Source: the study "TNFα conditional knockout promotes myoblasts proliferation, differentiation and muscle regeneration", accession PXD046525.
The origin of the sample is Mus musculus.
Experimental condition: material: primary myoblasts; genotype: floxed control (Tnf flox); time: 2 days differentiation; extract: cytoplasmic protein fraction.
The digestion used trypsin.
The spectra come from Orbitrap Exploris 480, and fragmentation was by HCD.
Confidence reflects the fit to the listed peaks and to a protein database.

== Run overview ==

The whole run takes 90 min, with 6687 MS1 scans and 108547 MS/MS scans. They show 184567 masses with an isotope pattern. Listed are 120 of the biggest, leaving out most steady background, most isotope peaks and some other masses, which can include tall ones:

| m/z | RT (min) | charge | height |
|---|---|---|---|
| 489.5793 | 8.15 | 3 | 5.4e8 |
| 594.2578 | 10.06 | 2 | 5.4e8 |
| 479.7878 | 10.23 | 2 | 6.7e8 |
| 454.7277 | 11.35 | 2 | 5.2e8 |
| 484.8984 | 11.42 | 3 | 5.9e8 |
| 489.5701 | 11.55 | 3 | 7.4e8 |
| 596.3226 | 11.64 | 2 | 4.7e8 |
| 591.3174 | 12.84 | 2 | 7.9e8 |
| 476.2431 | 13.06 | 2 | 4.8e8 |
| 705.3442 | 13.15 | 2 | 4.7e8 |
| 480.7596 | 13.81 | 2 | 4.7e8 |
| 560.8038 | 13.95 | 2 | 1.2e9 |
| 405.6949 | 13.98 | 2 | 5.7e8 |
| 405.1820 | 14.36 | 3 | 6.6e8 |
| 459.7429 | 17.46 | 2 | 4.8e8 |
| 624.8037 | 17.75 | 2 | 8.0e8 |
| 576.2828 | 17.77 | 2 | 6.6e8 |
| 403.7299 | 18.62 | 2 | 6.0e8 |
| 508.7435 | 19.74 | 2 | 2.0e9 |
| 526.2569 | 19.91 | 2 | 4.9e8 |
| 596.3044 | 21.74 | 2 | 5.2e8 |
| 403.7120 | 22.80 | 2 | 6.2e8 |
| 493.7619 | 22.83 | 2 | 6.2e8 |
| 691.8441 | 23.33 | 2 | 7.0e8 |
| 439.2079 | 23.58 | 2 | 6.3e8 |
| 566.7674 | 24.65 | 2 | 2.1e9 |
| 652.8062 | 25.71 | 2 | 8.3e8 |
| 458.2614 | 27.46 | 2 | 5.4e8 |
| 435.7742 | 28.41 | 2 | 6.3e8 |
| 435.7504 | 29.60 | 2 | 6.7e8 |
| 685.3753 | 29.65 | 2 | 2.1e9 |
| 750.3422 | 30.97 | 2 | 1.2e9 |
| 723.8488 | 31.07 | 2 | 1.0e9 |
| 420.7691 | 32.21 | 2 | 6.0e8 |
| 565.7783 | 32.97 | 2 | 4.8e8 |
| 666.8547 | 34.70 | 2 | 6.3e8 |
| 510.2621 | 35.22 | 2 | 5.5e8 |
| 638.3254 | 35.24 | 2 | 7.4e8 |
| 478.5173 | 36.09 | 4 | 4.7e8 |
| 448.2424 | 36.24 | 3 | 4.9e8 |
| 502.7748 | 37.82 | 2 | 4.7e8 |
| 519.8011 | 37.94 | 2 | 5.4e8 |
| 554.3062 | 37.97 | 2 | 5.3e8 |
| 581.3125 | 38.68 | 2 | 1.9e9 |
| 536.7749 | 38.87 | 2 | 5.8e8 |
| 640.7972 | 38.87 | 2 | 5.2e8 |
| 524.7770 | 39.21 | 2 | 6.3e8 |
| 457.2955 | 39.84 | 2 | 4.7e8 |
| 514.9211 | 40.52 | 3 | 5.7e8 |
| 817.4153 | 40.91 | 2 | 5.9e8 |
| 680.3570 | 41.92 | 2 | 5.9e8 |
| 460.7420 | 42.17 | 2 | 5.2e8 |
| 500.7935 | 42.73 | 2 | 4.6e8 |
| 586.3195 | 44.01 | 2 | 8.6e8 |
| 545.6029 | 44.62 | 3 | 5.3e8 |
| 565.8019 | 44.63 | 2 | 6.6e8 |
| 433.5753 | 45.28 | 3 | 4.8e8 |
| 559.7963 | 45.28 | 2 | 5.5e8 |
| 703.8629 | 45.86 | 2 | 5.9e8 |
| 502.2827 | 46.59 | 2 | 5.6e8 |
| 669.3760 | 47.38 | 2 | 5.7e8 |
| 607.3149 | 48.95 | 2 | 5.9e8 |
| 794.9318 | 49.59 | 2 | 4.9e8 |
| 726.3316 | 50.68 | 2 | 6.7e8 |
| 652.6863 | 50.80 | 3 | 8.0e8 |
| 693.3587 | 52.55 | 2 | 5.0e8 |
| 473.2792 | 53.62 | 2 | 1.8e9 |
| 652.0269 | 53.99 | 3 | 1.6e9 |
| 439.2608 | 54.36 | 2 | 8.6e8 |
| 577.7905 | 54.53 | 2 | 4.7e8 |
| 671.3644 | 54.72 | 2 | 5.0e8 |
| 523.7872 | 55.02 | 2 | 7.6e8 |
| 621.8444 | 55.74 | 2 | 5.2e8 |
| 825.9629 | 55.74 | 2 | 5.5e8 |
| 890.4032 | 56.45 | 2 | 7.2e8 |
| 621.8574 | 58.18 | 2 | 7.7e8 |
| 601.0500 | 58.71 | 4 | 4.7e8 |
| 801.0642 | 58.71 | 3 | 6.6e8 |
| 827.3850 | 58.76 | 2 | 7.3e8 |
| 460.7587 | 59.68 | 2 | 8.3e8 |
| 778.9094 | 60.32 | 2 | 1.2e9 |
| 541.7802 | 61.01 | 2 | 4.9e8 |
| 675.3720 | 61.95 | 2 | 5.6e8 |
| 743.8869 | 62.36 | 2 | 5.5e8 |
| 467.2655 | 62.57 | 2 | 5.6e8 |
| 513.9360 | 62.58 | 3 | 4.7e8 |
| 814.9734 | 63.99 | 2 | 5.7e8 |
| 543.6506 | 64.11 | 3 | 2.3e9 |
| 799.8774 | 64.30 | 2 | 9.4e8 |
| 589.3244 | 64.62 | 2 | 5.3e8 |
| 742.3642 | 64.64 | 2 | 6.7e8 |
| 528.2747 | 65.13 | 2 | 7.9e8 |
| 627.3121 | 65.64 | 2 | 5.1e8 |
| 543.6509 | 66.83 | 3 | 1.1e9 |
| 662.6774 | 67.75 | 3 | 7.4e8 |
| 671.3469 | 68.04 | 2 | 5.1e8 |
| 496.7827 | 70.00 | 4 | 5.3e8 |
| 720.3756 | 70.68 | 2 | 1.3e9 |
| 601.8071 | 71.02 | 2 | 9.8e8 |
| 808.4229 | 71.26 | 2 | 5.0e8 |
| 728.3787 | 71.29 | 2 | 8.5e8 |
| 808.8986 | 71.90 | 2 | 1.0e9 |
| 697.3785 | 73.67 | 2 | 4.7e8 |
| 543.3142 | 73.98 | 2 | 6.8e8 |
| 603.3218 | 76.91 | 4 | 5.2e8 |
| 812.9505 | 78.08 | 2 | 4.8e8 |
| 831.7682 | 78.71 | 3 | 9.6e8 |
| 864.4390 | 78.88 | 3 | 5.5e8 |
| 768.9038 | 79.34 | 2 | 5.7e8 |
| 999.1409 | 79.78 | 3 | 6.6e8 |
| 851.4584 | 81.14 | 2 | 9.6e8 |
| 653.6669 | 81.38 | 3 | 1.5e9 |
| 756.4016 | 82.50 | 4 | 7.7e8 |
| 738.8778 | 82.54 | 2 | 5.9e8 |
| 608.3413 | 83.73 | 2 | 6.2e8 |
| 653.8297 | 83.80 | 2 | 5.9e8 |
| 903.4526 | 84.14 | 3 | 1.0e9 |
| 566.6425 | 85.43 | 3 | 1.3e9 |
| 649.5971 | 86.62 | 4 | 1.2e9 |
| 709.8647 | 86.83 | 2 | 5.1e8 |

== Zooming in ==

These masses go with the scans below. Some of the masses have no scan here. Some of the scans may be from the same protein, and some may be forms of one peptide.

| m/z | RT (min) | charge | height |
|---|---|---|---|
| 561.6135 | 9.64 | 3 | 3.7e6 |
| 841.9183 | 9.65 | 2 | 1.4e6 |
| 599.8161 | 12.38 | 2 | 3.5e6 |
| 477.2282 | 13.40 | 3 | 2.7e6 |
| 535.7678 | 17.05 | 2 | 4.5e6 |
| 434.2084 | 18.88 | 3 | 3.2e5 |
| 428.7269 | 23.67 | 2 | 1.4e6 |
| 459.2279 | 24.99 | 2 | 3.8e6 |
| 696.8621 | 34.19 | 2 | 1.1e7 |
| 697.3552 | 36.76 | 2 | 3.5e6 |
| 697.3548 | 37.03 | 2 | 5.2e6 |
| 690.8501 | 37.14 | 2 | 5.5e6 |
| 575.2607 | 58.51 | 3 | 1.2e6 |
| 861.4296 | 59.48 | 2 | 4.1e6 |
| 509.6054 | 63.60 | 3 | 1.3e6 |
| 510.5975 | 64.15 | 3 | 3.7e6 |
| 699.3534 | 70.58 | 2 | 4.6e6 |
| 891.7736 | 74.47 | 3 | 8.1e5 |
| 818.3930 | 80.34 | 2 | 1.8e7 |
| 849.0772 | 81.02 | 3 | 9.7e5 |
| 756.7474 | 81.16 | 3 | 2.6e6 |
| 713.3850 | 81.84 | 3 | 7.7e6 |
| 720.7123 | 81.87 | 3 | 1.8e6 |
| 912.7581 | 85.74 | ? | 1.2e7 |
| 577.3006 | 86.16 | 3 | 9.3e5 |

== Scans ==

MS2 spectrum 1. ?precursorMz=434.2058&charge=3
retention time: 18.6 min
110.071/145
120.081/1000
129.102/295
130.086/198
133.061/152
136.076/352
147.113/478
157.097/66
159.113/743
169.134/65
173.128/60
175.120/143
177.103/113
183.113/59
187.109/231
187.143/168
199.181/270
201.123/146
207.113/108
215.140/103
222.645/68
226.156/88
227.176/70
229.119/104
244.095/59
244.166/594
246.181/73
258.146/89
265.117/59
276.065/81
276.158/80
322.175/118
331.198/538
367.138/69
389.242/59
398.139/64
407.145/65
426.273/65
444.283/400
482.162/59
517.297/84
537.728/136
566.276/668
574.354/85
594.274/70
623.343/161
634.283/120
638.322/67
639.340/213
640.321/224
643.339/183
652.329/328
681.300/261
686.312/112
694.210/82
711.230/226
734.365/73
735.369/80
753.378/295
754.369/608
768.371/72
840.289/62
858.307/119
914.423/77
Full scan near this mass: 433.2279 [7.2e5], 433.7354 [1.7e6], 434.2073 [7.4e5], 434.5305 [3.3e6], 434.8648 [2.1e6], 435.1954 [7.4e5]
Labelled peaks: y(1)+ (147.113); y(2)+ (244.166); y(3)+ (331.198); y(4)+ (444.283); y(4)++ (222.645); b(3)+ (367.138); y(1)-H2O+ (129.102); y(1)-NH3+ (130.086); y(2)-H2O+ (226.156); y(3)-H2O++ (157.097); y(4)-H2O+ (426.273); b(8)-NH3+ (840.289); Imm-H (110.071); Imm-F (120.081)
Candidates, best first:
  NDHNGDGFISPK	fairly high, 90%
Source protein: Peptidyl-prolyl cis-trans isomerase FKBP7 (Fkbp7, O54998)

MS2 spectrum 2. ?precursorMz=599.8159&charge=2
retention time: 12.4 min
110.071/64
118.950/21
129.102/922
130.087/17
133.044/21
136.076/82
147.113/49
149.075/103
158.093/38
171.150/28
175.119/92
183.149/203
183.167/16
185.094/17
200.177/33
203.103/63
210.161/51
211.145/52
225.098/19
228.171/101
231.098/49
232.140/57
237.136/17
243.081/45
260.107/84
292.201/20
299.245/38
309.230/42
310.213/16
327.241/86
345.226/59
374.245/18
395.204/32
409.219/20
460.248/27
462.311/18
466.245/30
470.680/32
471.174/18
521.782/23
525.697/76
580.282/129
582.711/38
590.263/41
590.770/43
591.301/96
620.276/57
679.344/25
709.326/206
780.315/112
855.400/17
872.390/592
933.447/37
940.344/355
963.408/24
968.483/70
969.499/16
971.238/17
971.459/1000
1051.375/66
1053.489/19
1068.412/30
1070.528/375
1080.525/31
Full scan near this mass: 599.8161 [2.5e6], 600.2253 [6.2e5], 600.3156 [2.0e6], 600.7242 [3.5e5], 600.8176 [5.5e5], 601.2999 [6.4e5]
Labelled peaks: y(1)+ (175.119); y(2)+ (232.140); y(3)+ (395.204); y(4)+ (466.245); y(5)+ (580.282); y(6)+ (709.326); y(7)+ (872.390); y(8)+ (971.459); y(9)+ (1070.528); b(2)+ (228.171); b(3)+ (327.241); y(1)-NH3+ (158.093); b(2)-H2O+ (210.161); b(2)-NH3+ (211.145); b(3)-H2O+ (309.230); b(3)-NH3+ (310.213); a(2)+ (200.177); a(3)+ (299.245); p-NH3++ (591.301); Imm-Y (136.076)
Candidates, best first:
  KVVYENAYGR	high, 99%
Source protein: Thioredoxin reductase 1, cytoplasmic (Txnrd1, Q9JMH6)

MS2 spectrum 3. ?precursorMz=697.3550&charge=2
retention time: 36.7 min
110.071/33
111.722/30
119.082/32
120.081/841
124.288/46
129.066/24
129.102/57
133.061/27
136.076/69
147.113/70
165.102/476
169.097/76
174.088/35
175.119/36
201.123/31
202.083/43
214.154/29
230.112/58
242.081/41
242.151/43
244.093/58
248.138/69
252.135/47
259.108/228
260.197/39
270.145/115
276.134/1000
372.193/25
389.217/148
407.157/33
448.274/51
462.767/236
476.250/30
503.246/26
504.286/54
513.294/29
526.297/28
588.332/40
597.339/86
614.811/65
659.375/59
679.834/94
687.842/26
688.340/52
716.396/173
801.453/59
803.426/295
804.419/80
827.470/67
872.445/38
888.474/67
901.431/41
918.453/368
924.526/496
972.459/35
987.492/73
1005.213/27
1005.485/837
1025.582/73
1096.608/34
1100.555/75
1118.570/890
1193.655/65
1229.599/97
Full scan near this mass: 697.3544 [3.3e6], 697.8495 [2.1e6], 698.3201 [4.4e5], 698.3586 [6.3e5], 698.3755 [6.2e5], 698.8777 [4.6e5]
Labelled peaks: y(1)+ (147.113); y(2)+ (260.197); y(4)+ (448.274); y(6)+ (659.375); y(7)+ (716.396); y(8)+ (803.426); y(9)+ (918.453); y(10)+ (1005.485); y(10)++ (503.246); y(11)+ (1118.570); b(2)+ (276.134); b(3)+ (389.217); b(4)+ (476.250); y(1)-H2O+ (129.102); y(9)-NH3+ (901.431); y(11)-H2O+ (1100.555); y(12)-H2O++ (614.811); b(2)-NH3+ (259.108); b(3)-NH3+ (372.193); a(2)+ (248.138); p-H2O++ (688.340); int. NS-CO (174.088); int. LS (201.123); int. NS (202.083); int. QL-CO (214.154); int. QL (242.151); Imm-F (120.081)
Candidates, best first:
  FQLSN[Deamidated]SGPNSTLK	high, 99%
Source protein: Extended synaptotagmin-2 (Esyt2, Q3TZZ7)

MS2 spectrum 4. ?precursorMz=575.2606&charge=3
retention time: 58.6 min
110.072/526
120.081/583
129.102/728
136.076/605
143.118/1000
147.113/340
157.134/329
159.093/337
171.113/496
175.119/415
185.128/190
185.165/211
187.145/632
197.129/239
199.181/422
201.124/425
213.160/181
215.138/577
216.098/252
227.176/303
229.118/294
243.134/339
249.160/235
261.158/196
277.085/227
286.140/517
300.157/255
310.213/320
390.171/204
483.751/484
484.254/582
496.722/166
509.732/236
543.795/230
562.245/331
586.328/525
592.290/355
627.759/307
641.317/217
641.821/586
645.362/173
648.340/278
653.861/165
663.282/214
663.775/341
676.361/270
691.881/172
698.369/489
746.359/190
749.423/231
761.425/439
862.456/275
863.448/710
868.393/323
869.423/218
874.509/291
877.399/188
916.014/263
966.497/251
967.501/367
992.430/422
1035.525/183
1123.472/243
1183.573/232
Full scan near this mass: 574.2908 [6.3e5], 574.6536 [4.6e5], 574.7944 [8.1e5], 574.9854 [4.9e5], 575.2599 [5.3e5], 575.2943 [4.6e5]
Labelled peaks: y(1)+ (175.119); y(5)+ (586.328); y(6)+ (746.359); y(7)+ (877.399); y(8)+ (992.430); y(8)++ (496.722); y(9)+ (1123.472); y(9)++ (562.245); y(10)++ (627.759); y(11)++ (663.282); b(2)+ (171.113); b(3)+ (286.140); a(2)+ (143.118); int. DIA (300.157)
Candidates, best first:
  GLDIAMMDMC[Carbamidomethyl]PGEKR	high, 99%
Source protein: Peptidyl-prolyl cis-trans isomerase FKBP7 (Fkbp7, O54998)

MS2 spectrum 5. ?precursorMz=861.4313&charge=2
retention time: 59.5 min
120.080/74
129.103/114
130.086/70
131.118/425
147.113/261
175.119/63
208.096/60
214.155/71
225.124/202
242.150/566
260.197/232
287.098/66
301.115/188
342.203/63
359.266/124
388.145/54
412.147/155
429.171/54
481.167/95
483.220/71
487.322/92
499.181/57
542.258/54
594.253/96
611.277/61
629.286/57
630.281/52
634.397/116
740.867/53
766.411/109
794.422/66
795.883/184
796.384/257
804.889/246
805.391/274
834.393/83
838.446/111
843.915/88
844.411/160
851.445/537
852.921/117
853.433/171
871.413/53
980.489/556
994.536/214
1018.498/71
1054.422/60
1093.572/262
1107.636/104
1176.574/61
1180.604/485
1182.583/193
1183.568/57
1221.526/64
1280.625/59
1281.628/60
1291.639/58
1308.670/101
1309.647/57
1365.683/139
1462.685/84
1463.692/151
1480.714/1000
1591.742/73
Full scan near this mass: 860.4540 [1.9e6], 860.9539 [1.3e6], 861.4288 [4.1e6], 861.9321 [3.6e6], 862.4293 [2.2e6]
Labelled peaks: y(1)+ (147.113); y(2)+ (260.197); y(3)+ (359.266); y(4)+ (487.322); y(5)+ (634.397); y(6)+ (794.422); y(7)+ (851.445); y(8)+ (980.489); y(9)+ (1093.572); y(10)+ (1180.604); y(11)+ (1308.670); y(12)+ (1365.683); y(13)+ (1480.714); y(13)++ (740.867); y(14)++ (804.889); b(2)+ (242.150); b(5)+ (542.258); b(6)+ (629.286); b(8)+ (871.413); y(1)-H2O+ (129.103); y(1)-NH3+ (130.086); y(11)-NH3+ (1291.639); y(13)-NH3+ (1463.692); y(14)-NH3+ (1591.742); y(14)-H2O++ (795.883); b(2)-NH3+ (225.124); b(6)-H2O+ (611.277); a(2)+ (214.155); p-NH3++ (852.921); int. QN[Deamidated]G (301.115); int. N[Deamidated]GQS (388.145); int. QN[Deamidated]GQ (429.171); Imm-F (120.080); y(14)-H2O++ 13C (796.384); y(14)++ 13C (805.391)
Candidates, best first:
  IQN[Deamidated]GQSLEGC[Carbamidomethyl]FQVIK	high, 99%
Source protein: Ubiquitin-like modifier-activating enzyme 6 (Uba6, Q8C7R4)

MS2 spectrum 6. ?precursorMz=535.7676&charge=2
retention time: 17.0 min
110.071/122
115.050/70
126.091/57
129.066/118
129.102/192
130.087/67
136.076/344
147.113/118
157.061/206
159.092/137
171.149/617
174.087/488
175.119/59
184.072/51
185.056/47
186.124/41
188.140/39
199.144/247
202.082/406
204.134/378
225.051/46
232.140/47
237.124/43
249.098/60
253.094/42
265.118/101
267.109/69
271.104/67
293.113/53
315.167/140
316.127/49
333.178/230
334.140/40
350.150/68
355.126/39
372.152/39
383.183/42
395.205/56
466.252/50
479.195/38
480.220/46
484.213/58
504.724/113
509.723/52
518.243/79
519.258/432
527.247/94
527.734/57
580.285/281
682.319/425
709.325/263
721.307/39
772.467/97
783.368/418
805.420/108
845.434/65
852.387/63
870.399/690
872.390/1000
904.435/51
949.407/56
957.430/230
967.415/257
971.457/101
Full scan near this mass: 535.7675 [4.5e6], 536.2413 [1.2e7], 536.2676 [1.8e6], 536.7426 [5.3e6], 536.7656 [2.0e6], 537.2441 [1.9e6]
Compared with scan 2, this peptide measures about 128.10 Da lighter. Recurring here: that scan's y(1)+, y(2)+, y(3)+, y(5)+, y(6)+, y(7)+ and y(8)+. Shifted by that mass: scan 2's b(3)+ to 199.144 (b(2)+ here).
Labelled peaks: y(1)+ (175.119); y(2)+ (232.140); y(3)+ (395.205); y(5)+ (580.285); y(6)+ (709.325); y(7)+ (872.390); y(8)+ (971.457); b(2)+ (199.144); a(2)+ (171.149); Imm-Y (136.076)
Candidates, best first:
  VVYENAYGR	high, 99%
Source protein: Thioredoxin reductase 1, cytoplasmic (Txnrd1, Q9JMH6)
Probably mixed in: NSSTYWEGK/2 at m/z 536.24, with y(1)+ (147.113); b(2)+ (202.082); y(2)+ (204.134); y(3)+ (333.178); y(4)+ (519.258); y(5)+ (682.319); y(6)+ (783.368); y(7)+ (870.399); y(8)+ (957.430)

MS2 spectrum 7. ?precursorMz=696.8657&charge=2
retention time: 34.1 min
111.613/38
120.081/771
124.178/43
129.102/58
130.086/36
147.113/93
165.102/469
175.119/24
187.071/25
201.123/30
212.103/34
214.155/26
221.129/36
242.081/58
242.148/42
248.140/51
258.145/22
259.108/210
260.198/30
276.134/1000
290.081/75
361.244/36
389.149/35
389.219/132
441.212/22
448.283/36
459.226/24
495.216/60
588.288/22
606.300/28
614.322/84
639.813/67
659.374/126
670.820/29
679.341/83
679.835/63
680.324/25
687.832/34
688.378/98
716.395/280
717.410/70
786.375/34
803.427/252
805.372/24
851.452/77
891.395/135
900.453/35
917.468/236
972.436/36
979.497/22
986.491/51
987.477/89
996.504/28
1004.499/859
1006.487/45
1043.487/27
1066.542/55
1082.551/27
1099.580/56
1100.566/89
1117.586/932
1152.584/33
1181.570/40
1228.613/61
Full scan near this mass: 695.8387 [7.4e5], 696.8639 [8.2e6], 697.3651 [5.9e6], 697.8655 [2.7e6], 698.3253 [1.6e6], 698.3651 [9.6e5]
Against scan 3, this peptide measures about 0.98 Da lighter. Shared peaks include that scan's b(2)+, b(3)+, y(1)+, y(2)+, y(6)+, y(7)+ and y(8)+. Shifted by that mass: that scan's y(9)+ to 917.468, y(10)+ to 1004.499, y(11)+ to 1117.586.
Labelled peaks: y(1)+ (147.113); y(2)+ (260.198); y(3)+ (361.244); y(6)+ (659.374); y(7)+ (716.395); y(8)+ (803.427); y(9)+ (917.468); y(10)+ (1004.499); y(11)+ (1117.586); b(2)+ (276.134); b(3)+ (389.219); y(1)-H2O+ (129.102); y(1)-NH3+ (130.086); y(10)-H2O+ (986.491); y(10)-NH3+ (987.477); y(11)-H2O+ (1099.580); y(11)-NH3+ (1100.566); y(12)-H2O++ (614.322); b(2)-NH3+ (259.108); b(4)-NH3+ (459.226); a(2)+ (248.140); int. LS (201.123); int. PN (212.103); int. QL-CO (214.155); int. QL (242.148); Imm-F (120.081)
Candidates, best first:
  FQLSNSGPNSTLK	fairly high, 90%
Source protein: Extended synaptotagmin-2 (Esyt2, Q3TZZ7)

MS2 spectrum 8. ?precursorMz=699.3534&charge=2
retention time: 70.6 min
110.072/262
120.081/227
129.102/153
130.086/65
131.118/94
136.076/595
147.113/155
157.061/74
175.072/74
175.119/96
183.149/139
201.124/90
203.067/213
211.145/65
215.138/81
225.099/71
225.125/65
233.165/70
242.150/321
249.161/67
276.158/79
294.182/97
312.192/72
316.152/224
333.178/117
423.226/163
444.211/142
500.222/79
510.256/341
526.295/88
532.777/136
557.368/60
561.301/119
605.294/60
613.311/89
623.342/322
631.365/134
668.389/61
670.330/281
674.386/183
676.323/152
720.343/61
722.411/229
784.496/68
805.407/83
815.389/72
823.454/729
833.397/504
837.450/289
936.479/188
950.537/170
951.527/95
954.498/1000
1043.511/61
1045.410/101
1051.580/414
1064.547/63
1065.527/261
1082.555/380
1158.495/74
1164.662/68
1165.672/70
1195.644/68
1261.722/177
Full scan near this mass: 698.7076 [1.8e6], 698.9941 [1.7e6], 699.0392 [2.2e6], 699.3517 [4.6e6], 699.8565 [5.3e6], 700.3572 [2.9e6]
Labelled peaks: y(1)+ (147.113); y(2)+ (276.158); y(3)+ (423.226); y(4)+ (510.256); y(5)+ (623.342); y(6)+ (722.411); y(7)+ (823.454); y(8)+ (954.498); y(9)+ (1082.555); y(10)+ (1195.644); b(2)+ (203.067); b(3)+ (316.152); b(4)+ (444.211); y(1)-H2O+ (129.102); y(1)-NH3+ (130.086); y(8)-H2O+ (936.479); y(9)-H2O+ (1064.547); y(9)-NH3+ (1065.527); y(9)-H2O++ (532.777); a(2)+ (175.072); int. TV (201.124); int. LQ (242.150); Imm-F (120.081)
Candidates, best first:
  SDLQMTVLSFEK	high, 99%
Source protein: Ubiquitin-like modifier-activating enzyme 6 (Uba6, Q8C7R4)

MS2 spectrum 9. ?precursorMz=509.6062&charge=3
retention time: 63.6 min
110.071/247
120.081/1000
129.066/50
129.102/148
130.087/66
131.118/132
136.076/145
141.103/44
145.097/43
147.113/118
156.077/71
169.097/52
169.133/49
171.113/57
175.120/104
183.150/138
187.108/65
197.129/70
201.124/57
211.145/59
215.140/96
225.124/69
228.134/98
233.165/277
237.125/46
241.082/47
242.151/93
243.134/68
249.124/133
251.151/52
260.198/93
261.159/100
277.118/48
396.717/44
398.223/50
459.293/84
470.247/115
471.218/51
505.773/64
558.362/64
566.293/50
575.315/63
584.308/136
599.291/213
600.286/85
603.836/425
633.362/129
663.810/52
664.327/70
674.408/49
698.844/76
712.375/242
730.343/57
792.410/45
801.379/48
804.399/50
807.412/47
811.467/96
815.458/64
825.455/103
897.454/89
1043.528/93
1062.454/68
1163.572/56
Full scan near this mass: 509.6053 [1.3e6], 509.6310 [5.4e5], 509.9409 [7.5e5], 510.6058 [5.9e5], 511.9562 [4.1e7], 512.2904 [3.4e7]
Labelled peaks: y(1)+ (175.120); y(4)+ (470.247); y(5)+ (599.291); y(6)+ (712.375); y(7)+ (825.455); y(9)+ (1043.528); b(2)+ (242.151); y(12)-NH3++ (698.844); b(2)-NH3+ (225.124); Imm-H (110.071)
Candidates, best first:
  LQLESMLLETGHR	high, 99%
Source protein: Cyclin-dependent kinase 2-interacting protein (Cinp, Q9D0V8)

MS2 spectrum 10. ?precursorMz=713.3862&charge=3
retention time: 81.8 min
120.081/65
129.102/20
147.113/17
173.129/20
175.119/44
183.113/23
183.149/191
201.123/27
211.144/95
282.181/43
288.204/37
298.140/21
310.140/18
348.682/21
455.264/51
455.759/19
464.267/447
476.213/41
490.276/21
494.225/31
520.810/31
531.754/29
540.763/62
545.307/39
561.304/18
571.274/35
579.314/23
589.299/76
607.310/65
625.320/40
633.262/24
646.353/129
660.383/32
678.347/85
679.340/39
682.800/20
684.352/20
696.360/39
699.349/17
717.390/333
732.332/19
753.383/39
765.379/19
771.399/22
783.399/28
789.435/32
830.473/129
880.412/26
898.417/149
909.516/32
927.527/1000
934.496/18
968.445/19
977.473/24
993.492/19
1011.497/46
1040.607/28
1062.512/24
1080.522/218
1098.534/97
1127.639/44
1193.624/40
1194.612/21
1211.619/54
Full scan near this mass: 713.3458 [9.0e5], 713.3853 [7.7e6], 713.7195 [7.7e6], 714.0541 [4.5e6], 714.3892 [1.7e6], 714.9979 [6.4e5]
Labelled peaks: y(1)+ (175.119); y(2)+ (288.204); y(4)+ (545.307); y(5)+ (646.353); y(6)+ (717.390); y(7)+ (830.473); y(8)+ (927.527); y(8)++ (464.267); y(9)+ (1040.607); y(9)++ (520.810); y(10)+ (1127.639); b(6)+ (625.320); b(7)+ (696.360); b(9)+ (898.417); b(10)+ (1011.497); b(11)+ (1098.534); b(12)+ (1211.619); y(8)-H2O+ (909.516); y(8)-H2O++ (455.264); y(8)-NH3++ (455.759); b(3)-H2O+ (310.140); b(5)-H2O+ (494.225); b(6)-H2O+ (607.310); b(7)-H2O+ (678.347); b(8)-H2O+ (765.379); b(9)-H2O+ (880.412); b(10)-H2O+ (993.492); b(11)-H2O+ (1080.522); int. SI-CO (173.129); int. SI-H2O (183.113); int. LP-CO (183.149); int. SI (201.123); int. LP (211.144); int. PIA (282.181); int. PSIASD (571.274)
Candidates, best first:
  EPTPSIASDISLPIATQELR	high, 99%
Source protein: Extended synaptotagmin-2 (Esyt2, Q3TZZ7)

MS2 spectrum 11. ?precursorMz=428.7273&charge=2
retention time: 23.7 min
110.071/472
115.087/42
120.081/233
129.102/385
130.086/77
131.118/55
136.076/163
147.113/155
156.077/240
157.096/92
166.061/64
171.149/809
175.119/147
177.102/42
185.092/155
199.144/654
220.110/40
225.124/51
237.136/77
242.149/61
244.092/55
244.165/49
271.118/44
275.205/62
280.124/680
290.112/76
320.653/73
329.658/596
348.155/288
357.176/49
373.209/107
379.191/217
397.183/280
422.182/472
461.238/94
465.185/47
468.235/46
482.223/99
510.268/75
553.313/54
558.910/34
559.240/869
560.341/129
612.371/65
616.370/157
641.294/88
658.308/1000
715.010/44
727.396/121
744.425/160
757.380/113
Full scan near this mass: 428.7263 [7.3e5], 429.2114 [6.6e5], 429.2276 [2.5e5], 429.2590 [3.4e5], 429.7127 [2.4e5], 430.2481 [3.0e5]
Labelled peaks: y(1)+ (175.119); y(3)+ (422.182); y(4)+ (559.240); y(4)++ (280.124); y(5)+ (658.308); y(5)++ (329.658); y(6)+ (757.380); y(6)++ (379.191); b(2)+ (199.144); y(4)-H2O++ (271.118); y(5)-H2O++ (320.653); a(2)+ (171.149); int. VH (237.136); Imm-H (110.071)
Candidates, best first:
  VVVHSC[Carbamidomethyl]R	high, 98%
Source protein: Extended synaptotagmin-2 (Esyt2, Q3TZZ7)

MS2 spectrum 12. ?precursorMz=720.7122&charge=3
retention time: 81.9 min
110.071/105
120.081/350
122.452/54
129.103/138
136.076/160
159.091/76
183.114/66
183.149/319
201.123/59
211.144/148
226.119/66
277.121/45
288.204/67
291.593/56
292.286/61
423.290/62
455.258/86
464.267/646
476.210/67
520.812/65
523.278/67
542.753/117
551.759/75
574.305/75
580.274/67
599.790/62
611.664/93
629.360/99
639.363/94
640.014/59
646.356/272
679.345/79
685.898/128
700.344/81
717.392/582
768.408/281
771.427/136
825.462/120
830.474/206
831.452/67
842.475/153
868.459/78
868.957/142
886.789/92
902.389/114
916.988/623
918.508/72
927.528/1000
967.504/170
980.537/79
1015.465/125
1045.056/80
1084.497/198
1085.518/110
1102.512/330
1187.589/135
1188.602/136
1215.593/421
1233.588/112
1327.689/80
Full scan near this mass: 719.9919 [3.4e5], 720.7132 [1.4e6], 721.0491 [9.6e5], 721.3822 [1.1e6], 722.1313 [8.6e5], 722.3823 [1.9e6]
Relative to scan 10, this peptide measures about 21.98 Da heavier. The peaks in common include scan 10's y(2)+, y(5)+, y(6)+, y(7)+, y(8)+, y(8)++ and y(9)++. Shifted by that mass: that scan's b(12)+ to 1233.588.
Labelled peaks: y(2)+ (288.204); y(5)+ (646.356); y(6)+ (717.392); y(7)+ (830.474); y(8)+ (927.528); y(8)++ (464.267); y(9)++ (520.812); y(14)++ (768.408); y(16)++ (868.459); y(17)++ (916.988); y(17)+++ (611.664); y(18)++ (967.504); b(12)+ (1233.588); y(8)-H2O++ (455.258); b(9)-H2O+ (902.389); b(10)-H2O+ (1015.465); b(11)-H2O+ (1102.512); b(12)-H2O+ (1215.593); int. SI-H2O (183.114); int. LP-CO (183.149); int. SI (201.123); int. LP (211.144); y(16)++ 13C (868.957)
Candidates, best first:
  EPTPSIASDISLPIATQELR with a sodium ion in place of a proton (+21.982 Da); the site is not settled	fairly high, 90%
Source protein: Extended synaptotagmin-2 (Esyt2, Q3TZZ7)

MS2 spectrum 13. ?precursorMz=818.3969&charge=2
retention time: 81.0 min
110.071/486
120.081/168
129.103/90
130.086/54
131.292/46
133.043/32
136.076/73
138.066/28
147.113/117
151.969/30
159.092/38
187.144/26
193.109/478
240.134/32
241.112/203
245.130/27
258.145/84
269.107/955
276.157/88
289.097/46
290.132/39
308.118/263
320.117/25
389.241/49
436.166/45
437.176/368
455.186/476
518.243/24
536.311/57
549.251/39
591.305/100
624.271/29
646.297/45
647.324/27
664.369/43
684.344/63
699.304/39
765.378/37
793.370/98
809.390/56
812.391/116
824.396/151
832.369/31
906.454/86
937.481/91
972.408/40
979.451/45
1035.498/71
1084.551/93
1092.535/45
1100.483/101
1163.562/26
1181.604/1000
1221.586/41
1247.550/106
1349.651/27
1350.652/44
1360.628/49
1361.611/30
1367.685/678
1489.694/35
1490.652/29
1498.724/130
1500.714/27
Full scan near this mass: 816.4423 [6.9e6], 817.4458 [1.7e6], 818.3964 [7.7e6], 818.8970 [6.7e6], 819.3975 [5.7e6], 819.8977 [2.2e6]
Labelled peaks: y(1)+ (147.113); y(2)+ (276.157); y(3)+ (389.241); y(4)+ (536.311); y(5)+ (664.369); y(6)+ (824.396); y(7)+ (937.481); y(8)+ (1084.551); y(9)+ (1181.604); y(9)++ (591.305); y(10)+ (1367.685); y(10)++ (684.344); y(11)+ (1498.724); b(2)+ (269.107); b(3)+ (455.186); b(5)+ (699.304); b(6)+ (812.391); b(8)+ (1100.483); b(9)+ (1247.550); b(9)++ (624.271); b(10)+ (1360.628); y(1)-H2O+ (129.103); y(1)-NH3+ (130.086); y(2)-H2O+ (258.145); y(10)-NH3+ (1350.652); b(3)-H2O+ (437.176); a(2)+ (241.112); p-H2O++ (809.390); int. PF (245.130); int. C[Carbamidomethyl]Q (289.097); int. C[Carbamidomethyl]QF (436.166); int. PFIC[Carbamidomethyl] (518.243); int. FIC[Carbamidomethyl]Q (549.251); int. PFIC[Carbamidomethyl]QF (793.370); Imm-H (110.071); Imm-F (120.081); Imm-C(cam) (133.043); Imm-W (159.092)
Candidates, best first:
  HMWPFIC[Carbamidomethyl]QFIEK	high, 99%
Source protein: Extended synaptotagmin-2 (Esyt2, Q3TZZ7)

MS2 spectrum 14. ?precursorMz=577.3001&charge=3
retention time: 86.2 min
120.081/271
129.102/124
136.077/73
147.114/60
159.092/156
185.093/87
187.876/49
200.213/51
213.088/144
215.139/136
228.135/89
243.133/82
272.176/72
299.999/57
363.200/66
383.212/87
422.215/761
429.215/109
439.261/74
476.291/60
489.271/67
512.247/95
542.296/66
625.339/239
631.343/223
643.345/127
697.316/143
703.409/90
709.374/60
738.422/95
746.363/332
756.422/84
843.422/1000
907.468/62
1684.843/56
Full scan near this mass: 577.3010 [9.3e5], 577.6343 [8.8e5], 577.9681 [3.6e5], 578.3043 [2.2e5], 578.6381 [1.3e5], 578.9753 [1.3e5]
Labelled peaks: y(1)+ (147.114); y(4)+ (489.271); y(6)+ (631.343); y(7)+ (746.363); y(8)+ (843.422); y(8)++ (422.215); b(2)+ (243.133); b(3)+ (429.215); b(4)+ (542.296); b(5)+ (643.345); b(6)+ (756.422); y(1)-H2O+ (129.102); b(5)-H2O+ (625.339); b(6)-H2O+ (738.422); a(2)+ (215.139); int. PD-CO (185.093); int. PD (213.088); int. NL (228.135); Imm-W (159.092)
Candidates, best first:
  LEWLTLMPDAANLDK	high, 99%
Source protein: Extended synaptotagmin-2 (Esyt2, Q3TZZ7)

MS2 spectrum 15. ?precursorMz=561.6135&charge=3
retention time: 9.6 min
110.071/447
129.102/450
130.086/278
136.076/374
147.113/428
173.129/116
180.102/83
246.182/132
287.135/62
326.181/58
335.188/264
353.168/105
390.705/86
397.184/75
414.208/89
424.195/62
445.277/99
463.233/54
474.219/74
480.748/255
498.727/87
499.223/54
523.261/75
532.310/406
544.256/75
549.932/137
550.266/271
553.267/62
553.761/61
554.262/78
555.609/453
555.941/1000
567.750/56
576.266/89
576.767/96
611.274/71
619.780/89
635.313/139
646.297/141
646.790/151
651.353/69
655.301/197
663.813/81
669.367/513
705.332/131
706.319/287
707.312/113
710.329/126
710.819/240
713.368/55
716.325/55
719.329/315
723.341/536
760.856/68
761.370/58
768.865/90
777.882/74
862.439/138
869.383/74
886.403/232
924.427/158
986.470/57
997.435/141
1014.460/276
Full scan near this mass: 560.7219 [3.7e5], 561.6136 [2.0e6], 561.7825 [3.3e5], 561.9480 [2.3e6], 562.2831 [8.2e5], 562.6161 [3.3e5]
Labelled peaks: y(1)+ (147.113); y(2)+ (246.182); y(4)+ (445.277); y(5)+ (532.310); y(6)+ (669.367); y(6)++ (335.188); y(8)++ (480.748); y(11)++ (635.313); y(12)++ (713.368); y(13)++ (777.882); b(3)+ (414.208); b(6)+ (723.341); b(7)+ (886.403); b(8)+ (1014.460); b(9)++ (576.266); b(10)++ (619.780); b(11)++ (655.301); b(12)++ (719.329); b(13)++ (768.865); y(1)-H2O+ (129.102); y(1)-NH3+ (130.086); y(6)-H2O+ (651.353); y(6)-H2O++ (326.181); y(7)-NH3++ (390.705); b(3)-NH3+ (397.184); b(6)-H2O+ (705.332); b(6)-NH3+ (706.319); b(6)-H2O++ (353.168); b(7)-NH3+ (869.383); b(8)-NH3+ (997.435); b(8)-H2O++ (498.727); b(8)-NH3++ (499.223); b(9)-NH3++ (567.750); b(10)-NH3++ (611.274); b(11)-H2O++ (646.297); b(11)-NH3++ (646.790); b(12)-H2O++ (710.329); b(12)-NH3++ (710.819); a(8)+ (986.470); p-H2O+++ (555.609); p-NH3+++ (555.941); int. SAQ (287.135); int. QHSA (424.195); Imm-H (110.071); Imm-Y (136.076); b(9)++ 13C (576.767)
Candidates, best first:
  QERPPDYQHSAQVK	high, 99%
Source protein: Extended synaptotagmin-2 (Esyt2, Q3TZZ7)

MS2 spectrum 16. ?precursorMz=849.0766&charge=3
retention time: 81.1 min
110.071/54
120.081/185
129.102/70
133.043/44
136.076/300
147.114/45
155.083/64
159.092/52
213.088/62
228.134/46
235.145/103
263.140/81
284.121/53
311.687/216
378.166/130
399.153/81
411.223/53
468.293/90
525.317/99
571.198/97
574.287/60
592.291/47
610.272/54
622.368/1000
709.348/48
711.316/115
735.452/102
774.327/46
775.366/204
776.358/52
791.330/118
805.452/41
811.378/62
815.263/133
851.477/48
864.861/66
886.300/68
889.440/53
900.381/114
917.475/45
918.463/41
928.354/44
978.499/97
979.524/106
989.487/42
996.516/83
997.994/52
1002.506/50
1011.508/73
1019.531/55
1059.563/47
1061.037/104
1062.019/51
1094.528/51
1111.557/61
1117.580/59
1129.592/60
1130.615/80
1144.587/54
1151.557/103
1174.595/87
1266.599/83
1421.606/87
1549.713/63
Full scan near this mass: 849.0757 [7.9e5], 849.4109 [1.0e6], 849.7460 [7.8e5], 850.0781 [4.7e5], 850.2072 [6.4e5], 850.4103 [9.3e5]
Labelled peaks: y(4)+ (468.293); y(5)+ (525.317); y(6)+ (622.368); y(6)++ (311.687); y(7)+ (735.452); y(9)+ (979.524); y(11)+ (1151.557); y(12)+ (1266.599); y(15)+ (1549.713); y(15)++ (775.366); b(2)+ (263.140); b(3)+ (378.166); b(5)+ (592.291); b(9)+ (996.516); b(5)-H2O+ (574.287); b(9)-H2O+ (978.499); a(2)+ (235.145); int. PG (155.083); int. PD (213.088); int. PDAD (399.153); int. PDADGD (571.198); Imm-F (120.081); Imm-Y (136.076)
Candidates, best first:
  YVDLTVSFAPDADGDEDLPGPPVR	high, 99%
Source protein: Ubiquitin-like modifier-activating enzyme 6 (Uba6, Q8C7R4)

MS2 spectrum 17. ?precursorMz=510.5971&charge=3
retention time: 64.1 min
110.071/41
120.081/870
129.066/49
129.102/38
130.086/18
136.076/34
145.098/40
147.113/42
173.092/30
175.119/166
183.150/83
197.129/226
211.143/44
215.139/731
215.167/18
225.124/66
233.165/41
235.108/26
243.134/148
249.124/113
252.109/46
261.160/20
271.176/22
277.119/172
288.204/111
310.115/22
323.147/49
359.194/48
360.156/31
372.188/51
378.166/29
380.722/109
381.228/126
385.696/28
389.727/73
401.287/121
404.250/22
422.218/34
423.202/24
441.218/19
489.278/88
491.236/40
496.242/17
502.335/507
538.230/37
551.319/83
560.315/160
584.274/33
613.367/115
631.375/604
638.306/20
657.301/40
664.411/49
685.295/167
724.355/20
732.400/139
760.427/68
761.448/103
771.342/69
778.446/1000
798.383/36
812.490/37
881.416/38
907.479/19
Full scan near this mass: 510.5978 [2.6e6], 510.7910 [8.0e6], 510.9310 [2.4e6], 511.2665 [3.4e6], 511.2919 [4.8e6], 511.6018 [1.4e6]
Labelled peaks: y(1)+ (175.119); y(2)+ (288.204); y(4)+ (489.278); y(5)+ (560.315); y(7)+ (732.400); b(3)+ (310.115); b(4)+ (423.202); b(5)+ (538.230); b(6)+ (685.295); b(7)+ (798.383); y(2)-NH3+ (271.176); b(8)-H2O+ (881.416); a(6)+ (657.301); Imm-H (110.071); Imm-F (120.081)
Candidates, best first:
  N[Deamidated]GHIDFITAASNLR	high, 98%
Source protein: Ubiquitin-like modifier-activating enzyme 6 (Uba6, Q8C7R4)

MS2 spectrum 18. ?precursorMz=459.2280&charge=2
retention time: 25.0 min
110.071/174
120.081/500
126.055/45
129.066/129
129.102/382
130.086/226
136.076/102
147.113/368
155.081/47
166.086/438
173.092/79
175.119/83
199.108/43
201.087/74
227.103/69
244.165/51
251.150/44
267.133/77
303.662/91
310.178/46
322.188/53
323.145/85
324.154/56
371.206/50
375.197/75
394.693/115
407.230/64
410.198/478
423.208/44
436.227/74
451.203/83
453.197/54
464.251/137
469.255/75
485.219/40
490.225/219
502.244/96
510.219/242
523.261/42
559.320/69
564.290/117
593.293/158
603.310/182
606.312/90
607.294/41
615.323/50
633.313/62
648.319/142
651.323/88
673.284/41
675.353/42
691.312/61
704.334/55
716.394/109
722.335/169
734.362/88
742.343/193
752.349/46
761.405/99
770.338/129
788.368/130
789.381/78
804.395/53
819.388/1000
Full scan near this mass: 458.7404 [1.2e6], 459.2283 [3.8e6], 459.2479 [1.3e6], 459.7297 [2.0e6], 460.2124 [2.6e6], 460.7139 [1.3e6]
Labelled peaks: y(1)+ (166.086); y(2)+ (267.133); y(6)+ (675.353); y(7)+ (789.381); b(2)+ (129.066); b(5)+ (451.203); b(6)+ (564.290); b(7)+ (651.323); b(7)-H2O+ (633.313); b(8)-H2O+ (734.362); a(5)+ (423.208); int. AHL (322.188); int. NAH (323.145); int. NAHL (436.227); Imm-H (110.071); Imm-F (120.081)
Candidates, best first:
  GANAHLSTF	high, 99%
Source protein: Extended synaptotagmin-2 (Esyt2, Q3TZZ7)

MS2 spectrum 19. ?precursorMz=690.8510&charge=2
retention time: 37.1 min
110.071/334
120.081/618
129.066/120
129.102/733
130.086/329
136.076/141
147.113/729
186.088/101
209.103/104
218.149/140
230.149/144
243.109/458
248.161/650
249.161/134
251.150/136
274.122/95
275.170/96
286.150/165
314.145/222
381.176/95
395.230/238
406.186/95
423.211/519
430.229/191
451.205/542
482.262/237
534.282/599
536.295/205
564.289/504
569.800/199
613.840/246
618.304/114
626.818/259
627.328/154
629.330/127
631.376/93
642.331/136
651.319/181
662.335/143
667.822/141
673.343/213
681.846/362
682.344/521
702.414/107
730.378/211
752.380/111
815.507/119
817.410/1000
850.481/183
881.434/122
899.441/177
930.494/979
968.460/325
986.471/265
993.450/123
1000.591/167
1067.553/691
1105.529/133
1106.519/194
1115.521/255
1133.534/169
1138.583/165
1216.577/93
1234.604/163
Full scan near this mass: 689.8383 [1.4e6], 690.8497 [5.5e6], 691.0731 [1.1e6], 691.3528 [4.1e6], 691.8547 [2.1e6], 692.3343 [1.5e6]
Against scan 18, the neutral mass is about 463.25 Da heavier. Recurring here: scan 18's b(2)+, b(5)+, b(6)+ and b(7)+. Shifted by that mass: that scan's y(1)+ to 629.330 (y(5)+ here), y(2)+ to 730.378 (y(6)+ here), y(6)+ to 1138.583 (y(10)+ here).
Labelled peaks: y(1)+ (147.113); y(2)+ (248.161); y(3)+ (395.230); y(4)+ (482.262); y(5)+ (629.330); y(6)+ (730.378); y(7)+ (817.410); y(8)+ (930.494); y(9)+ (1067.553); y(9)++ (534.282); y(10)+ (1138.583); y(10)++ (569.800); y(11)++ (626.818); y(12)++ (662.335); b(2)+ (129.066); b(3)+ (243.109); b(4)+ (314.145); b(5)+ (451.205); b(6)+ (564.289); b(7)+ (651.319); b(9)+ (899.441); b(10)+ (986.471); b(11)+ (1133.534); y(1)-H2O+ (129.102); y(1)-NH3+ (130.086); y(2)-H2O+ (230.149); y(11)-NH3++ (618.304); b(9)-H2O+ (881.434); b(10)-H2O+ (968.460); b(11)-H2O+ (1115.521); b(12)-H2O+ (1216.577); a(4)+ (286.150); a(5)+ (423.211); a(6)+ (536.295); p-H2O++ (681.846); int. AN (186.088); int. AH (209.103); int. HL (251.150); Imm-H (110.071); Imm-F (120.081); p-H2O++ 13C (682.344)
Candidates, best first:
  GANAHLSTFSFTK	high, 99%
Source protein: Extended synaptotagmin-2 (Esyt2, Q3TZZ7)

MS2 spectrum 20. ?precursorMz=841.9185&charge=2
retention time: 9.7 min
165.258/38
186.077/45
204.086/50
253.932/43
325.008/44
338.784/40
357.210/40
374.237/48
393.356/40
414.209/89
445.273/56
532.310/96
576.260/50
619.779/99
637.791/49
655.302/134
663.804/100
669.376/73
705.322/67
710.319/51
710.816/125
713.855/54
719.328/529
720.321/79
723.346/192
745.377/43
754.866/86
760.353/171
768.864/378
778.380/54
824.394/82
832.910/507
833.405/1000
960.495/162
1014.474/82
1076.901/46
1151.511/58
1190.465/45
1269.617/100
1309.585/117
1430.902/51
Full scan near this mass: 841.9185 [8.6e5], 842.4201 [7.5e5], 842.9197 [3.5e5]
The same neutral mass as scan 15, in a different charge state and at about the same time. Recurring here: scan 15's b(9)++, b(10)++, b(11)++, b(12)++, b(13)++, y(4)+, y(5)+ and y(6)+.
Labelled peaks: y(3)+ (374.237); y(4)+ (445.273); y(5)+ (532.310); y(6)+ (669.376); y(8)+ (960.495); y(11)+ (1269.617); b(3)+ (414.209); b(6)+ (723.346); b(8)+ (1014.474); b(9)+ (1151.511); b(9)++ (576.260); b(10)++ (619.779); b(11)+ (1309.585); b(11)++ (655.302); b(12)++ (719.328); b(13)++ (768.864); y(3)-NH3+ (357.210); b(6)-H2O+ (705.322); b(12)-H2O++ (710.319); b(12)-NH3++ (710.816); b(13)-NH3++ (760.353); p-H2O++ (832.910); p-NH3++ (833.405)
Candidates, best first:
  QERPPDYQHSAQVK	high, 99%
Source protein: Extended synaptotagmin-2 (Esyt2, Q3TZZ7)

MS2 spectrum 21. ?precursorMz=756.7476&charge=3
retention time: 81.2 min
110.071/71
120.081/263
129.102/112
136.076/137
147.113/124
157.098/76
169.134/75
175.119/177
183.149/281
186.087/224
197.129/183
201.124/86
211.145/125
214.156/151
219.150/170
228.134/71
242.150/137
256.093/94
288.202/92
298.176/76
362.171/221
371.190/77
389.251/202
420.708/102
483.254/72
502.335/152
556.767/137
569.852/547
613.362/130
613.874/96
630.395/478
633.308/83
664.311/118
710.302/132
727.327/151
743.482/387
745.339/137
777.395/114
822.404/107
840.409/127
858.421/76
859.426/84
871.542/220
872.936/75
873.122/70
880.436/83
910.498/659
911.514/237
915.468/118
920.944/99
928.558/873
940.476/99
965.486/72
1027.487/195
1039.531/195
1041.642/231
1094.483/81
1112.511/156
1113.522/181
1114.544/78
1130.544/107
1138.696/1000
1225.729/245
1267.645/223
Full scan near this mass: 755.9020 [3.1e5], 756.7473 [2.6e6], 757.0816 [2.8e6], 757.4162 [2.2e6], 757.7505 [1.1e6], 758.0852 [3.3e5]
Labelled peaks: y(1)+ (175.119); y(2)+ (288.202); y(3)+ (389.251); y(4)+ (502.335); y(5)+ (630.395); y(6)+ (743.482); y(7)+ (871.542); y(8)+ (928.558); y(9)+ (1041.642); y(10)+ (1138.696); y(10)++ (569.852); y(11)+ (1225.729); y(11)++ (613.362); b(2)+ (242.150); b(3)+ (371.190); b(7)+ (745.339); b(8)+ (858.421); b(11)+ (1130.544); b(7)-H2O+ (727.327); b(8)-H2O+ (840.409); a(2)+ (214.156); int. PL-CO (183.149); int. GQ (186.087); int. PL (211.145); int. SPL (298.176); b(8)+ 13C (859.426)
Candidates, best first:
  QLEN[Deamidated]GTTLGQSPLGQIQLTIR	fairly high, 90%
Source protein: Extended synaptotagmin-2 (Esyt2, Q3TZZ7)

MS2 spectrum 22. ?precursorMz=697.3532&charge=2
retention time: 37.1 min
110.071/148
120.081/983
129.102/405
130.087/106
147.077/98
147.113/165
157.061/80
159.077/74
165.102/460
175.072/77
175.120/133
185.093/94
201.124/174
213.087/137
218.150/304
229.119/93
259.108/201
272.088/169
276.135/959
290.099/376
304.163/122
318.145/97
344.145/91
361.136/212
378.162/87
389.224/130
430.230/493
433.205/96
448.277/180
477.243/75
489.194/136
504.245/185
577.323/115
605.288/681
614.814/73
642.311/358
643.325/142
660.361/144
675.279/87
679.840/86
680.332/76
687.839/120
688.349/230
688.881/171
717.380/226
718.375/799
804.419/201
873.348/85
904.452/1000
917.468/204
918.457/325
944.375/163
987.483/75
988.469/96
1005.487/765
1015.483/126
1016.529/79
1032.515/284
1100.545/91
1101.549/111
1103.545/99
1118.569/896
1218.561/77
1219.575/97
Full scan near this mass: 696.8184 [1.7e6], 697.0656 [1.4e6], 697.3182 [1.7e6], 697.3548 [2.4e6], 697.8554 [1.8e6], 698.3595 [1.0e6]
Same precursor as scan 3 and at about the same time. A modification may sit on another residue here, which would move the fragments between the two sites. Recurring here: that scan's b(2)+, b(3)+, y(1)+, y(4)+, y(9)+, y(10)+ and y(11)+.
Labelled peaks: y(1)+ (147.113); y(4)+ (448.277); y(6)+ (660.361); y(7)+ (717.380); y(8)+ (804.419); y(9)+ (918.457); y(10)+ (1005.487); y(11)+ (1118.569); b(2)+ (276.135); b(3)+ (389.224); y(1)-H2O+ (129.102); y(1)-NH3+ (130.087); y(6)-NH3+ (643.325); y(10)-H2O+ (987.483); y(10)-NH3+ (988.469); y(11)-NH3+ (1101.549); y(12)-H2O++ (614.814); b(2)-NH3+ (259.108); p-H2O++ (688.349); int. PN[Deamidated]-CO (185.093); int. LS (201.124); int. PN[Deamidated] (213.087); Imm-F (120.081)
Candidates, best first:
  FQLSNSGPN[Deamidated]STLK	fairly high, 95%
Source protein: Extended synaptotagmin-2 (Esyt2, Q3TZZ7)

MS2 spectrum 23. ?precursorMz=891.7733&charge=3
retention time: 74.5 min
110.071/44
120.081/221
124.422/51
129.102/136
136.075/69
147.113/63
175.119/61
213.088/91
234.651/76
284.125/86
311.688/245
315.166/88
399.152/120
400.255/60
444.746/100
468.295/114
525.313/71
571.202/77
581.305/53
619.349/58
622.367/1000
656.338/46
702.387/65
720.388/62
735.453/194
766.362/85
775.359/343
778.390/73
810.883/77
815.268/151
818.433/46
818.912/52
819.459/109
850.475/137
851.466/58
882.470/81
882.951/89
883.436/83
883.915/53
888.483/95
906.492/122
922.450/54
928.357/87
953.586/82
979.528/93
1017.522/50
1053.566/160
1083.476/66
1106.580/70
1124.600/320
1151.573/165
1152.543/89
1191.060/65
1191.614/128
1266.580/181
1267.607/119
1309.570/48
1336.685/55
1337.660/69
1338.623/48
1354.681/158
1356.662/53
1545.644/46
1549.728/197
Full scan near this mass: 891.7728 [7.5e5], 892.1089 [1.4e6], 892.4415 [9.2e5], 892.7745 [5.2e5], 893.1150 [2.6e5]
Compared with scan 16, this peptide measures about 128.09 Da heavier. Shared peaks include scan 16's y(6)+, y(6)++, y(7)+, y(9)+, y(11)+, y(12)+, y(15)+ and y(15)++. Moved by the same mass: that scan's b(5)+ to 720.388 (b(6)+ here), b(9)+ to 1124.600 (b(10)+ here).
Labelled peaks: y(1)+ (175.119); y(4)+ (468.295); y(4)++ (234.651); y(5)+ (525.313); y(6)+ (622.367); y(6)++ (311.688); y(7)+ (735.453); y(8)+ (850.475); y(9)+ (979.528); y(11)+ (1151.573); y(12)+ (1266.580); y(15)+ (1549.728); y(15)++ (775.359); y(16)++ (810.883); b(5)+ (619.349); b(6)+ (720.388); b(7)+ (819.459); b(8)+ (906.492); b(9)+ (1053.566); b(10)+ (1124.600); b(12)+ (1336.685); y(15)-H2O++ (766.362); b(6)-H2O+ (702.387); b(8)-H2O+ (888.483); b(8)-H2O++ (444.746); b(10)-H2O+ (1106.580); int. PD (213.088); int. APD (284.125); int. PDAD (399.152); int. PDADGD (571.202); Imm-F (120.081); Imm-Y (136.075)
Candidates, best first:
  KYVDLTVSFAPDADGDEDLPGPPVR	high, 99%
Source protein: Ubiquitin-like modifier-activating enzyme 6 (Uba6, Q8C7R4)

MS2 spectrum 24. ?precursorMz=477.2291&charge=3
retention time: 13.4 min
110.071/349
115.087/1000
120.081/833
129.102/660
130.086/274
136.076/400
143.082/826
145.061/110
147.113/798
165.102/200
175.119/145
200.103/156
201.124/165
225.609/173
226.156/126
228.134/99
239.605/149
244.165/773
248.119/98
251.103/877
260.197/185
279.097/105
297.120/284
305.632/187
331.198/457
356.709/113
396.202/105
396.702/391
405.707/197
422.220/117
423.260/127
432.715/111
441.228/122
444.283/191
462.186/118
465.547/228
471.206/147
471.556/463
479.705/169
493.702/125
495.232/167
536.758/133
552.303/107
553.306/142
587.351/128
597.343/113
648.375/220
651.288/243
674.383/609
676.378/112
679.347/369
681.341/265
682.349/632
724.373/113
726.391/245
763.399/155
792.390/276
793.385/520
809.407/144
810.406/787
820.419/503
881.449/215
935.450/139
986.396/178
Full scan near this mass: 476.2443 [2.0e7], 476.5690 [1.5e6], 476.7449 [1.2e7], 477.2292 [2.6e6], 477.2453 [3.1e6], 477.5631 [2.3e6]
Compared with scan 1, the neutral mass is about 129.07 Da heavier. Shared peaks include that scan's y(1)+, y(2)+, y(3)+ and y(4)+.
Labelled peaks: y(1)+ (147.113); y(2)+ (244.165); y(3)+ (331.198); y(4)+ (444.283); y(6)+ (648.375); y(7)+ (763.399); y(8)+ (820.419); y(9)+ (935.450); y(10)++ (536.758); y(12)++ (651.288); b(4)+ (495.232); b(4)++ (248.119); b(5)++ (305.632); b(9)+ (986.396); b(9)++ (493.702); y(1)-H2O+ (129.102); y(1)-NH3+ (130.086); y(2)-H2O+ (226.156); b(4)-NH3++ (239.605); b(5)-NH3++ (297.120); p-NH3+++ (471.556); Imm-H (110.071); Imm-F (120.081)
Candidates, best first:
  KNDHN[Deamidated]GDGFISPK	high, 99%
Source protein: Peptidyl-prolyl cis-trans isomerase FKBP7 (Fkbp7, O54998)

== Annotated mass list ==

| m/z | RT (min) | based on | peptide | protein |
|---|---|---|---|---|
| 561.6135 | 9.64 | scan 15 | QERPPDYQHSAQVK | Esyt2 |
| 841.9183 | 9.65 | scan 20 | QERPPDYQHSAQVK | Esyt2 |
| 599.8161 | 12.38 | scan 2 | KVVYENAYGR | Txnrd1 |
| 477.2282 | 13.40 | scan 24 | KNDHN[Deamidated]GDGFISPK | Fkbp7 |
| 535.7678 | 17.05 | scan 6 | VVYENAYGR | Txnrd1 |
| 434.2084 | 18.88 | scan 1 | NDHNGDGFISPK | Fkbp7 |
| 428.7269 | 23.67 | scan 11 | VVVHSC[Carbamidomethyl]R | Esyt2 |
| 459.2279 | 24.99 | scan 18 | GANAHLSTF | Esyt2 |
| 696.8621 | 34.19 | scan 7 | FQLSNSGPNSTLK | Esyt2 |
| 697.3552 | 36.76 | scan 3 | FQLSN[Deamidated]SGPNSTLK | Esyt2 |
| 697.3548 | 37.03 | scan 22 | FQLSNSGPN[Deamidated]STLK | Esyt2 |
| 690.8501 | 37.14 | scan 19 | GANAHLSTFSFTK | Esyt2 |
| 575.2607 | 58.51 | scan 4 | GLDIAMMDMC[Carbamidomethyl]PGEKR | Fkbp7 |
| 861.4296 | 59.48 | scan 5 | IQN[Deamidated]GQSLEGC[Carbamidomethyl]FQVIK | Uba6 |
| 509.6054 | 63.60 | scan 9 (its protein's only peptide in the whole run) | LQLESMLLETGHR | Cinp (rests on one peptide) |
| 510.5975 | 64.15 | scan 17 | N[Deamidated]GHIDFITAASNLR | Uba6 |
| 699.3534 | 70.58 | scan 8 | SDLQMTVLSFEK | Uba6 |
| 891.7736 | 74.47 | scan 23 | KYVDLTVSFAPDADGDEDLPGPPVR | Uba6 |
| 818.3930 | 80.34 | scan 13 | HMWPFIC[Carbamidomethyl]QFIEK | Esyt2 |
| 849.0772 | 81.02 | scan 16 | YVDLTVSFAPDADGDEDLPGPPVR | Uba6 |
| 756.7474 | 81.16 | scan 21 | QLEN[Deamidated]GTTLGQSPLGQIQLTIR | Esyt2 |
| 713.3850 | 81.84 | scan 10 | EPTPSIASDISLPIATQELR | Esyt2 |
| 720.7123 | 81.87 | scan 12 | EPTPSIASDISLPIATQELR with a sodium ion in place of a proton (+21.982 Da); the site is not settled | Esyt2 |
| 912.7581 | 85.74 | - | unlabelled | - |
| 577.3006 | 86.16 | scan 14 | LEWLTLMPDAANLDK | Esyt2 |

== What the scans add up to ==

- Scans 1, 4 and 24: 3 peptides of Peptidyl-prolyl cis-trans isomerase FKBP7 (Fkbp7, O54998). These scans cover residues 91-105 and 196-208 of its 218 residues.
- Scans 2 and 6: 2 peptides of Thioredoxin reductase 1, cytoplasmic (Txnrd1, Q9JMH6). These scans cover residues 238-247 of its 613 residues.
- Scans 3, 7, 10, 11, 12, 13, 14, 15, 18, 19, 20, 21 and 22: 9 peptides of Extended synaptotagmin-2 (Esyt2, Q3TZZ7). These scans cover residues 128-139, 151-163, 427-441, 559-571, 584-597, 675-694, 699-719 and 729-735 of its 845 residues.
- Scans 5, 8, 16, 17 and 23: 5 peptides of Ubiquitin-like modifier-activating enzyme 6 (Uba6, Q8C7R4). These scans cover residues 673-687, 840-851, 856-869 and 1020-1044 of its 1053 residues.